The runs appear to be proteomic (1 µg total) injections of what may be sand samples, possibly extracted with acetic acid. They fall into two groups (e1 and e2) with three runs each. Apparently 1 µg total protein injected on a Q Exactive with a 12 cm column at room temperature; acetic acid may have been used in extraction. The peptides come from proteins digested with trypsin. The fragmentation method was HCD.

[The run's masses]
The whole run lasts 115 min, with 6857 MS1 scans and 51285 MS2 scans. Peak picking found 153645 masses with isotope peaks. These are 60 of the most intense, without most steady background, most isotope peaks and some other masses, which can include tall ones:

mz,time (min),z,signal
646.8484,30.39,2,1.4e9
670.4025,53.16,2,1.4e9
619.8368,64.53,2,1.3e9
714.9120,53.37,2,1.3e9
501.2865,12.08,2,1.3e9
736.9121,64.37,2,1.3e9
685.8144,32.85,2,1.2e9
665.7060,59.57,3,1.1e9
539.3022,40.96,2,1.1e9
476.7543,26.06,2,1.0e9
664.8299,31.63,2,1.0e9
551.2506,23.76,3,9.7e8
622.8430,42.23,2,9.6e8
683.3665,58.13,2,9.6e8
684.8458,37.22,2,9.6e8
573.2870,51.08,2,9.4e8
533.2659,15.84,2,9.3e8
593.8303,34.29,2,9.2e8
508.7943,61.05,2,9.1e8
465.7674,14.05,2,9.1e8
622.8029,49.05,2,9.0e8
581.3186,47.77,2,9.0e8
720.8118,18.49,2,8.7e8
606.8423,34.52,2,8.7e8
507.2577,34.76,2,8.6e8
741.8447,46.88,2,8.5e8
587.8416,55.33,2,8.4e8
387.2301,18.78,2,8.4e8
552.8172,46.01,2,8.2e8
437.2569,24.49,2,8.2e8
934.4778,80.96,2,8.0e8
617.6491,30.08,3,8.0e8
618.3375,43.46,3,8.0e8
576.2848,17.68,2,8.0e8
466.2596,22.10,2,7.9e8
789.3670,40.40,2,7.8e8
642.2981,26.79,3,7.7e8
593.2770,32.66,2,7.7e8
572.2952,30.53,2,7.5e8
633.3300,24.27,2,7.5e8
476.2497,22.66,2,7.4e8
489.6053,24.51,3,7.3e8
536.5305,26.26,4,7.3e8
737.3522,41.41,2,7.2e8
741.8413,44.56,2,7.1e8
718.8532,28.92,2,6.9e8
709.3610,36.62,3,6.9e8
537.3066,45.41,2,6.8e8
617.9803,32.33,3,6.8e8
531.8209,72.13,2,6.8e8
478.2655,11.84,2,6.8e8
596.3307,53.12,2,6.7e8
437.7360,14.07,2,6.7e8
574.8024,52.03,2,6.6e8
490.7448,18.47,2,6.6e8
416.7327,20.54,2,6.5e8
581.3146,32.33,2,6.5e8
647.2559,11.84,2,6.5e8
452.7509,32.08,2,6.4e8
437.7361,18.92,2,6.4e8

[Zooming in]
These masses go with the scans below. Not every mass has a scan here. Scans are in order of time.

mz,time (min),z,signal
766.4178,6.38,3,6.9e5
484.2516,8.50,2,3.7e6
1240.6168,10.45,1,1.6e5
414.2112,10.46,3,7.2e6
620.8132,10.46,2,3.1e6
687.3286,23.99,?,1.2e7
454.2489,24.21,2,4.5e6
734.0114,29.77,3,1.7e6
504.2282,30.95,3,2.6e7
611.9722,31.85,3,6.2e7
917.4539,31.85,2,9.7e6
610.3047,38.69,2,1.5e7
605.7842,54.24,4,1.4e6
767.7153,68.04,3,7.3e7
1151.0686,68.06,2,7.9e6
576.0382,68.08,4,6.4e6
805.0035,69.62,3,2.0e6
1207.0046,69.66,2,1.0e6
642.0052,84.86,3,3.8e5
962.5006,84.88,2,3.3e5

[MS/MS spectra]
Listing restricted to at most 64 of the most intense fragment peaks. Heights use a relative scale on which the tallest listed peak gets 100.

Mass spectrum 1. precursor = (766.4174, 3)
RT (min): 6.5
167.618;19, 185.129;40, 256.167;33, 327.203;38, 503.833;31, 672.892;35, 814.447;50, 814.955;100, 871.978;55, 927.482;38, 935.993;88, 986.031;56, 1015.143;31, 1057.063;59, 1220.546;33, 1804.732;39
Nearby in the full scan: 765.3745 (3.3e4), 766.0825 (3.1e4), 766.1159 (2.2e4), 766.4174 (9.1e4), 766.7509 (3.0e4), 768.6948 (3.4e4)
Proposed sequence: AIAAVEN(+0.98)PADVVVVSARPYAQR - 80%; else none of these - 20%
Ions assigned: [(185.129, "b2"), (256.167, "b3"), (327.203, "b4"), (672.892, "y12^2"), (814.447, "y15^2"), (871.978, "y16^2"), (927.482, "y17-H2O^2"), (986.031, "y18^2"), (1057.063, "y20^2")]

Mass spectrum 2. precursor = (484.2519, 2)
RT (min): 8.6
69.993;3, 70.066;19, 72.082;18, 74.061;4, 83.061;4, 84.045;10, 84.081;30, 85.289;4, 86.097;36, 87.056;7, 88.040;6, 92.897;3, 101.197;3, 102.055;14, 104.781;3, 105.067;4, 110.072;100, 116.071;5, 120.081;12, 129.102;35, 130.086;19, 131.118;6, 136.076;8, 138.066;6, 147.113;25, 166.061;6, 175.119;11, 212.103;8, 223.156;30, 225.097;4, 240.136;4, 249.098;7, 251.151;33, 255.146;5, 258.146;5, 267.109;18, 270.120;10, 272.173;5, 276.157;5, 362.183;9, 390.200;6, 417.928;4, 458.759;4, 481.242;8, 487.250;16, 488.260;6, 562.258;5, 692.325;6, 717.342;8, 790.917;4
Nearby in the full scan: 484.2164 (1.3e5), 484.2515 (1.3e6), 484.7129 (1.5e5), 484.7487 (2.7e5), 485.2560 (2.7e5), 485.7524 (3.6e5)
Proposed sequence: HLETPNEK - 90%
Ions assigned: [(70.066, "imm. P"), (74.061, "imm. T"), (84.045, "imm. E-H2O"), (84.081, "imm. K-NH3"), (86.097, "imm. L/I"), (87.056, "imm. N"), (102.055, "imm. E"), (110.072, "imm. H"), (129.102, "y1-H2O"), (130.086, "y1-NH3"), (147.113, "y1"), (212.103, "int(PN)"), (223.156, "a2"), (251.151, "b2"), (258.146, "y2-H2O"), (276.157, "y2"), (362.183, "b3-H2O"), (390.200, "y3"), (481.242, "b4"), (487.250, "y4"), (717.342, "y6")]

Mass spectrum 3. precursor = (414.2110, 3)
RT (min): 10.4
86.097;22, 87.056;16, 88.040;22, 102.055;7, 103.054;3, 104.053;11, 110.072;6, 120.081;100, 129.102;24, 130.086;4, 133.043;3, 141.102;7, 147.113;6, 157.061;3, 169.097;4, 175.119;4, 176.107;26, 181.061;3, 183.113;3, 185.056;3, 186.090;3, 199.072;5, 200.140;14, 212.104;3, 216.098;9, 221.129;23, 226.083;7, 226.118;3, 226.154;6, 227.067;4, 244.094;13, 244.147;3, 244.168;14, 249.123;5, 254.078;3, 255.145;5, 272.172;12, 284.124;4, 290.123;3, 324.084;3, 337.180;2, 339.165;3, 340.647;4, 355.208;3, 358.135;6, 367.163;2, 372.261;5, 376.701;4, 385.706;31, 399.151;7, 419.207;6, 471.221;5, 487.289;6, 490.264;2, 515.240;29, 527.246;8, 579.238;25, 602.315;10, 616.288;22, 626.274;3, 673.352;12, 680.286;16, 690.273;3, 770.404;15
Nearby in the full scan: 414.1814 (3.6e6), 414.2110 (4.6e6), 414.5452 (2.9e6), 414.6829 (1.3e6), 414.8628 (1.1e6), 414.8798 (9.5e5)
Proposed sequence: NENLPADDKPK - 99%
Ions assigned: [(86.097, "imm. L/I"), (87.056, "a1"), (88.040, "imm. D"), (102.055, "imm. E"), (129.102, "y1-H2O"), (130.086, "y1-NH3"), (147.113, "y1"), (216.098, "a2"), (226.083, "b2-H2O"), (226.154, "y2-H2O"), (227.067, "b2-NH3"), (244.094, "b2"), (244.147, "y4^2"), (244.168, "y2"), (284.124, "int(PAD)"), (337.180, "y6^2"), (358.135, "b3"), (372.261, "y3"), (376.701, "y7-H2O^2"), (385.706, "y7^2"), (399.151, "int(PADD)"), (471.221, "b4"), (487.289, "y4"), (490.264, "y9-H2O^2"), (527.246, "int(PADDK)"), (602.315, "y5"), (673.352, "y6"), (770.404, "y7")]

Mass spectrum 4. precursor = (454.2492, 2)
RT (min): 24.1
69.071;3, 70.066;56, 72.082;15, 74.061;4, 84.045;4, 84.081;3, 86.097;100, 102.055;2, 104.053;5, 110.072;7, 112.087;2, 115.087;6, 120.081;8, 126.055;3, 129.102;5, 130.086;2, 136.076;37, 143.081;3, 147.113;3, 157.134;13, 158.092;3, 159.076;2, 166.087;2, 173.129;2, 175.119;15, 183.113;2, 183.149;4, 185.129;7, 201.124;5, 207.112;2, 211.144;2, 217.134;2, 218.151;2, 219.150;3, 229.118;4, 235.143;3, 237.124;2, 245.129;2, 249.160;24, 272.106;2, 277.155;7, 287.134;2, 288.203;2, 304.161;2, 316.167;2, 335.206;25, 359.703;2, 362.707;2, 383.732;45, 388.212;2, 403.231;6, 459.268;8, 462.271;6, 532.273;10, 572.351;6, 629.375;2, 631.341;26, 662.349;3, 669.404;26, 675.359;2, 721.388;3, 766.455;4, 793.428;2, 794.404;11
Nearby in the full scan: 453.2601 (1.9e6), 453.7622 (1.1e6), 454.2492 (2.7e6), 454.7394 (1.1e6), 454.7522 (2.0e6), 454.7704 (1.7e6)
Proposed sequence: IYVEVER - 95%
Ions assigned: [(72.082, "imm. V"), (84.045, "imm. E-H2O"), (86.097, "imm. L/I"), (102.055, "imm. E"), (112.087, "imm. R-NH3"), (136.076, "imm. Y"), (158.092, "y1-NH3"), (175.119, "y1"), (201.124, "int(VE-CO)"), (229.118, "int(VE)"), (249.160, "a2"), (277.155, "b2"), (287.134, "y2-NH3"), (304.161, "y2"), (403.231, "y3"), (532.273, "y4"), (631.341, "y5"), (794.404, "y6")]

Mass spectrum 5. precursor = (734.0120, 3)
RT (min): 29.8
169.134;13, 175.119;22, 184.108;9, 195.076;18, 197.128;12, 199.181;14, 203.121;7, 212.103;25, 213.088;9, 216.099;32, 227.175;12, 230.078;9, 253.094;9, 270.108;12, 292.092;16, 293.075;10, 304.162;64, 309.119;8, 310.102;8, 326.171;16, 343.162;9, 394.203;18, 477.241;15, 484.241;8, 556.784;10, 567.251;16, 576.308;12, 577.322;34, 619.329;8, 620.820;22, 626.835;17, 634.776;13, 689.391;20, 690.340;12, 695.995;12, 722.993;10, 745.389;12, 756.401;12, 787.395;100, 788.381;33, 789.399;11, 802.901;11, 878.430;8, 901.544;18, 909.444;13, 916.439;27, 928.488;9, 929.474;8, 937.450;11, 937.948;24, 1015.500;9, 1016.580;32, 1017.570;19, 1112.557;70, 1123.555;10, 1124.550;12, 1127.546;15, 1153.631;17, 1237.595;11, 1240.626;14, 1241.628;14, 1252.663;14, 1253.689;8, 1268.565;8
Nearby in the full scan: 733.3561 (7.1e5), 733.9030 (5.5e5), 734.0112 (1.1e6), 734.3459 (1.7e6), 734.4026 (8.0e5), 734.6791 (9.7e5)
Proposed sequence: NPDGPDGSGYKPVEPGTIDER - 99%
Ions assigned: [(175.119, "y1"), (184.108, "a2"), (195.076, "b2-NH3"), (212.103, "b2"), (270.108, "int(PDG)"), (304.162, "y2"), (309.119, "b3-H2O"), (310.102, "b3-NH3"), (326.171, "int(PVE)"), (394.203, "y7^2"), (484.241, "int(PGTID)"), (556.784, "y10^2"), (690.340, "y6"), (695.995, "y20^3"), (787.395, "y7"), (802.901, "y15^2"), (916.439, "y8"), (937.450, "y18^2"), (1015.500, "y9"), (1112.557, "y10")]
Probably mixed in: SQVHDIVLVGGSTR (2+), giving b2 216.099, y5 477.241, b5 567.251, y6 576.308, y7 689.391, y9 901.544, y10 1016.580, y11 1153.631

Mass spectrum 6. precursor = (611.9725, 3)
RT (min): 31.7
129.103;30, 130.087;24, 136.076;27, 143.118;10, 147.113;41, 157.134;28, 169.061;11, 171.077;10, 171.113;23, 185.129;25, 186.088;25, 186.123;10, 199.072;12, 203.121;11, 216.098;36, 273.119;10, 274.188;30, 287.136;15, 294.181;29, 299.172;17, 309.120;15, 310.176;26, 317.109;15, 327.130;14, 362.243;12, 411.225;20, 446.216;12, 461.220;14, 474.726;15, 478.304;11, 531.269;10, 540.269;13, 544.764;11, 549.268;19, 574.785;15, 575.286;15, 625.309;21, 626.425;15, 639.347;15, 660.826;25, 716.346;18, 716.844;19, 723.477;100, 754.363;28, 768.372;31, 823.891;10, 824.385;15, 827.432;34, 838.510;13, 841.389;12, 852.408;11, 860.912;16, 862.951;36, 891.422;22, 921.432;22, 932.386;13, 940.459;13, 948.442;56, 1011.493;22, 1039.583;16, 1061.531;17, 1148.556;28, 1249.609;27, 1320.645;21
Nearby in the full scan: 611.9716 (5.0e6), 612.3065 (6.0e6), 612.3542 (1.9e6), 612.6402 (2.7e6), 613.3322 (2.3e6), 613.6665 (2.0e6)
Proposed sequence: LGQSQATSLGHDVETYK - 99%
Ions assigned: [(129.103, "y1-H2O"), (130.087, "y1-NH3"), (136.076, "imm. Y"), (143.118, "a2"), (147.113, "y1"), (171.113, "b2"), (186.088, "int(GQ)"), (216.098, "int(QS)"), (273.119, "int(GQS)"), (287.136, "int(SQA)"), (299.172, "b3"), (310.176, "y2"), (411.225, "y3"), (446.216, "y7^2"), (474.726, "y8^2"), (531.269, "y9^2"), (540.269, "y4"), (574.785, "y10^2"), (575.286, "y10^2+i"), (625.309, "y11^2"), (660.826, "y12^2"), (716.346, "y13-NH3^2"), (716.844, "y13-NH3^2+i"), (754.363, "y6"), (768.372, "y14^2"), (823.891, "y15-NH3^2"), (824.385, "y15-NH3^2+i"), (860.912, "y16^2"), (891.422, "y7"), (948.442, "y8"), (1061.531, "y9"), (1148.556, "y10"), (1249.609, "y11"), (1320.645, "y12")]
Probably mixed in: LASNDPPVALVK (2+), giving b2 185.129, y6 626.425, y7 723.477, y8 838.510, y10 1039.583

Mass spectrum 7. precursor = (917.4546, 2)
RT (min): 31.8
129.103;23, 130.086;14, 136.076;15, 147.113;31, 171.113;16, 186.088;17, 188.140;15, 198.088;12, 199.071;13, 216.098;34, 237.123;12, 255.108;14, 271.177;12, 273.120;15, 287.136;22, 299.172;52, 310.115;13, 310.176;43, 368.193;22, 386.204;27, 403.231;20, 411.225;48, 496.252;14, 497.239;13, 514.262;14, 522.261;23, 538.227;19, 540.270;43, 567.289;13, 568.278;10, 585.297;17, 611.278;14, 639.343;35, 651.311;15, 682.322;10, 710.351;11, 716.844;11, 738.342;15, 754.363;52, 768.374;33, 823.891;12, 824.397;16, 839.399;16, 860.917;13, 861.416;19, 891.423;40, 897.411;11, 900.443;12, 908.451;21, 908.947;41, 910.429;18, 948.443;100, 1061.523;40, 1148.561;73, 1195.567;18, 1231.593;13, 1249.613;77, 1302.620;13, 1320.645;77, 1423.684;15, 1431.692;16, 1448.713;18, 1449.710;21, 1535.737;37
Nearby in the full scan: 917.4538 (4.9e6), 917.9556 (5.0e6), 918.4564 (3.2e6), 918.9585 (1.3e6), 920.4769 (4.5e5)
Same neutral mass as scan 6, at another charge and at about the same time. The peaks in common include that scan's y7, y8, y9, y10, y11, y12, y14^2 and y16^2.
Proposed sequence: LGQSQATSLGHDVETYK - 99%
Ions assigned: [(129.103, "y1-H2O"), (130.086, "y1-NH3"), (136.076, "imm. Y"), (147.113, "y1"), (171.113, "b2"), (186.088, "int(GQ)"), (198.088, "int(QS-H2O)"), (216.098, "int(QS)"), (255.108, "int(GQS-H2O)"), (271.177, "a3"), (273.120, "int(GQS)"), (287.136, "int(SQA)"), (299.172, "b3"), (310.115, "int(GHD)"), (310.176, "y2"), (368.193, "b4-H2O"), (386.204, "b4"), (411.225, "y3"), (496.252, "b5-H2O"), (497.239, "b5-NH3"), (514.262, "b5"), (522.261, "y4-H2O"), (540.270, "y4"), (567.289, "b6-H2O"), (568.278, "b6-NH3"), (585.297, "b6"), (754.363, "y6"), (768.374, "y14^2"), (823.891, "y15-NH3^2"), (824.397, "y15-NH3^2+i"), (860.917, "y16^2"), (861.416, "y16^2+i"), (891.423, "y7"), (908.451, "parent-H2O^2"), (908.947, "parent-NH3^2"), (948.443, "y8"), (1061.523, "y9"), (1148.561, "y10"), (1195.567, "b12"), (1231.593, "y11-H2O"), (1249.613, "y11"), (1320.645, "y12"), (1423.684, "b14"), (1448.713, "y13"), (1449.710, "y13+i"), (1535.737, "y14")]

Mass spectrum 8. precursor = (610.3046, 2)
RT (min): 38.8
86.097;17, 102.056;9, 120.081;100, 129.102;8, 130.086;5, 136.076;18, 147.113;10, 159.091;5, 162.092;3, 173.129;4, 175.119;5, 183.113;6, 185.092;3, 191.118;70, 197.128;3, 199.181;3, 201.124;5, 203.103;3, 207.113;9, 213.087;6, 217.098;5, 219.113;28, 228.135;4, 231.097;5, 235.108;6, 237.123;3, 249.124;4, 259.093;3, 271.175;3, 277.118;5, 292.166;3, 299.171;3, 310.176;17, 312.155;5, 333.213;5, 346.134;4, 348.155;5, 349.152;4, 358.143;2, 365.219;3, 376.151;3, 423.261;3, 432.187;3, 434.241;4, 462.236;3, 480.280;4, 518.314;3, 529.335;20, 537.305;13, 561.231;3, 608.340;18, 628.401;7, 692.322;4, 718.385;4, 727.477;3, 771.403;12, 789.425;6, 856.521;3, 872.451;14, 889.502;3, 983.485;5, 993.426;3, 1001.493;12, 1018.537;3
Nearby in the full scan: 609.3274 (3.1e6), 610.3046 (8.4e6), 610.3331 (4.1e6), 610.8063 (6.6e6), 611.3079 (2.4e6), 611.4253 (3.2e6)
Proposed sequence: AFETYAGGIYK - 99%
Ions assigned: [(86.097, "imm. L/I"), (102.056, "imm. E"), (120.081, "imm. F"), (129.102, "y1-H2O"), (130.086, "y1-NH3"), (136.076, "imm. Y"), (147.113, "y1"), (191.118, "a2"), (203.103, "int(ET-CO)"), (207.113, "int(YA-CO)"), (213.087, "int(ET-H2O)"), (219.113, "b2"), (228.135, "int(GGI)"), (231.097, "int(ET)"), (235.108, "int(YA)"), (249.124, "int(FE-CO)"), (277.118, "int(FE)"), (292.166, "y2-H2O"), (299.171, "int(AGGI)"), (310.176, "y2"), (348.155, "b3"), (349.152, "int(YAGG)"), (423.261, "y3"), (480.280, "y4"), (537.305, "y5"), (608.340, "y6"), (771.403, "y7"), (872.451, "y8"), (983.485, "y9-H2O"), (1001.493, "y9")]

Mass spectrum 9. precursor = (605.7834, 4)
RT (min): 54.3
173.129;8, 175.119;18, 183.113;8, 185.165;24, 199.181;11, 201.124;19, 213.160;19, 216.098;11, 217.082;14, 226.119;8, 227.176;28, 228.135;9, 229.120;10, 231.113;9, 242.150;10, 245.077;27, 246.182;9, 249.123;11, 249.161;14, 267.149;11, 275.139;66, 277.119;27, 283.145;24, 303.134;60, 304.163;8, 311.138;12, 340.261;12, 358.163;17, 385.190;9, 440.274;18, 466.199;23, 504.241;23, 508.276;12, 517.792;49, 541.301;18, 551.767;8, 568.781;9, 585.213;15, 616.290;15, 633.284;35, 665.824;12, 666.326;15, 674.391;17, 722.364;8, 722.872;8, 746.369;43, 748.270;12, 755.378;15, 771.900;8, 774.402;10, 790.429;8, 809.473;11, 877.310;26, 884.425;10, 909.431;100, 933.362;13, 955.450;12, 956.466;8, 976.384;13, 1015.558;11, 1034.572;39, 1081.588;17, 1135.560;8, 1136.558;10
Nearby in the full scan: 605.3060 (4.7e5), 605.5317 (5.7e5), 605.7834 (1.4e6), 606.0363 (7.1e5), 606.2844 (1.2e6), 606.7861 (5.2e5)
Proposed sequence: THEGC(+57.02)YEVLVEFAEAEDHRK as its M+1 isotope - 99%
Ions assigned: [(440.274, "y3"), (551.767, "y9^2"), (585.213, "b5"), (616.290, "y10^2"), (665.824, "y11^2"), (666.326, "y5-H2O"), (722.364, "y12^2"), (748.270, "b6"), (755.378, "y6"), (771.900, "y13^2"), (877.310, "b7"), (884.425, "y7"), (909.431, "y15-NH3^2"), (955.450, "y8"), (976.384, "b8")]

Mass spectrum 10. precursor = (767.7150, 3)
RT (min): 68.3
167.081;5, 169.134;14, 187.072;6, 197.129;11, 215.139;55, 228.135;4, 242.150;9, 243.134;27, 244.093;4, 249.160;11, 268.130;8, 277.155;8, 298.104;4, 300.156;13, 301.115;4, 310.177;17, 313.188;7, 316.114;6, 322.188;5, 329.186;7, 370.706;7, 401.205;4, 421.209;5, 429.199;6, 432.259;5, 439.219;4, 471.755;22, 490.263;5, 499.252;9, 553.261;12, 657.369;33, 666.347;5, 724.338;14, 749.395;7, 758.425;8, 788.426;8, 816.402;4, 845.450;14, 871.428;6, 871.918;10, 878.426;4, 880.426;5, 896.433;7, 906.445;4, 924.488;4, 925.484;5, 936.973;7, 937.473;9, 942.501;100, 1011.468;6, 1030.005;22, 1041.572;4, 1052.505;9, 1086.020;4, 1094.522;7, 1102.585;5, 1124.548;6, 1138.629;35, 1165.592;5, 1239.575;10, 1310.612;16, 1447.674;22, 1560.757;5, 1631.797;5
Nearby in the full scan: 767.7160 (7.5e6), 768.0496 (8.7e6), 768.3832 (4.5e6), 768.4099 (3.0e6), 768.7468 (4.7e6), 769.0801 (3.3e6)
Proposed sequence: LEGEIQAIHADLDETLNEYK - 99%
Ions assigned: [(187.072, "int(EG)"), (215.139, "a2"), (228.135, "int(LN)"), (242.150, "int(IQ)"), (243.134, "b2"), (244.093, "int(NE)"), (268.130, "y4-H2O^2"), (298.104, "int(EGE-H2O)"), (300.156, "b3"), (310.177, "y2"), (313.188, "int(IQA)"), (316.114, "int(EGE)"), (322.188, "int(AIH)"), (401.205, "a4"), (421.209, "y3-H2O"), (429.199, "b4"), (439.219, "y3"), (553.261, "y4"), (666.347, "y5"), (724.338, "y12^2"), (816.402, "y14^2"), (871.428, "y15-H2O^2"), (871.918, "y15-NH3^2"), (878.426, "y7-H2O"), (880.426, "y15^2"), (896.433, "y7"), (936.973, "y16^2"), (937.473, "y16^2+i"), (1011.468, "y8"), (1030.005, "y18^2"), (1086.020, "y19-NH3^2"), (1094.522, "y19^2"), (1124.548, "y9"), (1239.575, "y10"), (1310.612, "y11"), (1447.674, "y12"), (1560.757, "y13"), (1631.797, "y14")]

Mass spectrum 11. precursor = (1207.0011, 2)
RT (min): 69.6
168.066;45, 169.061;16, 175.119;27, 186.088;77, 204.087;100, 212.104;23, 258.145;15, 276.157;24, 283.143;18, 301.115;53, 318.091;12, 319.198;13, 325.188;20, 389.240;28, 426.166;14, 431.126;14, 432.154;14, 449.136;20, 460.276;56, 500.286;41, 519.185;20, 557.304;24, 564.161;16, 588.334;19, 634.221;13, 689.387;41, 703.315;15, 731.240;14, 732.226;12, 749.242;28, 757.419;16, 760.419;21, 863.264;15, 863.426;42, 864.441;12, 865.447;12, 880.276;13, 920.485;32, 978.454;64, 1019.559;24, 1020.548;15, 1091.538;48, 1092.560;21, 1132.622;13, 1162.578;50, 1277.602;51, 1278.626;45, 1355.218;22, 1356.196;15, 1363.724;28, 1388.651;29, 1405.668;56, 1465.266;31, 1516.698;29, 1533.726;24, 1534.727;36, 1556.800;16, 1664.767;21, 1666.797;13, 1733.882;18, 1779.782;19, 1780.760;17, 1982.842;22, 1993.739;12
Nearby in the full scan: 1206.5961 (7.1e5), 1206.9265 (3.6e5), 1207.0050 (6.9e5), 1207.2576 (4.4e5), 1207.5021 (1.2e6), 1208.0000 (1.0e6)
Proposed sequence: NADMSDDMQQDAIDCATQALEK - 99%
Ions assigned: [(169.061, "b2-NH3"), (186.088, "b2"), (258.145, "y2-H2O"), (276.157, "y2"), (301.115, "b3"), (318.091, "int(SDD)"), (389.240, "y3"), (432.154, "b4"), (449.136, "int(DMSD)"), (460.276, "y4"), (519.185, "b5"), (588.334, "y5"), (634.221, "b6"), (689.387, "y6"), (731.240, "b7-H2O"), (732.226, "b7-NH3"), (749.242, "b7"), (760.419, "y7"), (863.264, "b8-NH3"), (863.426, "y8"), (880.276, "b8"), (978.454, "y9"), (1091.538, "y10"), (1162.578, "y11"), (1277.602, "y12"), (1388.651, "y13-NH3"), (1405.668, "y13"), (1516.698, "y14-NH3"), (1533.726, "y14"), (1534.727, "y14+i"), (1664.767, "y15"), (1779.782, "y16")]

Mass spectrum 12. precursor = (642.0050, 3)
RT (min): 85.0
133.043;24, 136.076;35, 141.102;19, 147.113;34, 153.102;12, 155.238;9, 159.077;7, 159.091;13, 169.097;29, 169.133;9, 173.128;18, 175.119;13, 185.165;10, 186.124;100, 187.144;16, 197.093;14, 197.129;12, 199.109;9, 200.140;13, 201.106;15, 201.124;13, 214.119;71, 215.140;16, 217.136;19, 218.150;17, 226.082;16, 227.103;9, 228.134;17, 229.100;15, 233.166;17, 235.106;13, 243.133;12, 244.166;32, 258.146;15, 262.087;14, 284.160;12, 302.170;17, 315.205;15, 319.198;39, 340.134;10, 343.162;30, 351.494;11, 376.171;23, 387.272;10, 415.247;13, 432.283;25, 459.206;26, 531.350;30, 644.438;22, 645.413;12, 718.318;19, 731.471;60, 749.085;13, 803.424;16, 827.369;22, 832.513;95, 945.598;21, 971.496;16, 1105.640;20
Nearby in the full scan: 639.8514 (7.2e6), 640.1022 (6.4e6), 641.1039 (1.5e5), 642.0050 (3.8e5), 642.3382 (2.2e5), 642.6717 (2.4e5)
Proposed sequence: NVEPMFTC(+57.02)ITSLVLTAK - 99%
Ions assigned: [(133.043, "imm. C(cam)"), (147.113, "y1"), (186.124, "a2"), (187.144, "int(IT-CO)"), (197.093, "b2-NH3"), (197.129, "int(IT-H2O)"), (199.109, "int(EP-CO)"), (200.140, "y2-H2O"), (201.106, "int(PM-CO)"), (201.124, "y2-NH3"), (214.119, "b2"), (215.140, "int(IT)"), (218.150, "y2"), (227.103, "int(EP)"), (229.100, "int(PM)"), (262.087, "int(TC(+57.02))"), (302.170, "y3-NH3"), (319.198, "y3"), (343.162, "b3"), (376.171, "int(PMF)"), (432.283, "y4"), (531.350, "y5"), (644.438, "y6"), (718.318, "b6"), (731.471, "y7"), (832.513, "y8"), (945.598, "y9"), (1105.640, "y10")]

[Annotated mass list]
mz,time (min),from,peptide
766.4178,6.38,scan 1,AIAAVEN(+0.98)PADVVVVSARPYAQR (uncertain)
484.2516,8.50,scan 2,HLETPNEK
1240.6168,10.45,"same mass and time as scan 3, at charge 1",NENLPADDKPK
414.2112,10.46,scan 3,NENLPADDKPK
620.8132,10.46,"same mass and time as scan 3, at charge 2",NENLPADDKPK
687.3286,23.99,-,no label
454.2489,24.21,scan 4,IYVEVER
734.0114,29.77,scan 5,NPDGPDGSGYKPVEPGTIDER
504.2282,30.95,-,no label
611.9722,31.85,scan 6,LGQSQATSLGHDVETYK
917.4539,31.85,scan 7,LGQSQATSLGHDVETYK
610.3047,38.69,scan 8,AFETYAGGIYK
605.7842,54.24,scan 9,THEGC(+57.02)YEVLVEFAEAEDHRK as its M+1 isotope
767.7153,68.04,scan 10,LEGEIQAIHADLDETLNEYK
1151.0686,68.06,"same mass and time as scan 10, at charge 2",LEGEIQAIHADLDETLNEYK
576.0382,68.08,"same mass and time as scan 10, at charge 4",LEGEIQAIHADLDETLNEYK
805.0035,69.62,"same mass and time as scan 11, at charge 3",NADMSDDMQQDAIDCATQALEK
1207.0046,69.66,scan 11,NADMSDDMQQDAIDCATQALEK
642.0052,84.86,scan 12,NVEPMFTC(+57.02)ITSLVLTAK
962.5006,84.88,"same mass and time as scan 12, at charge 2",NVEPMFTC(+57.02)ITSLVLTAK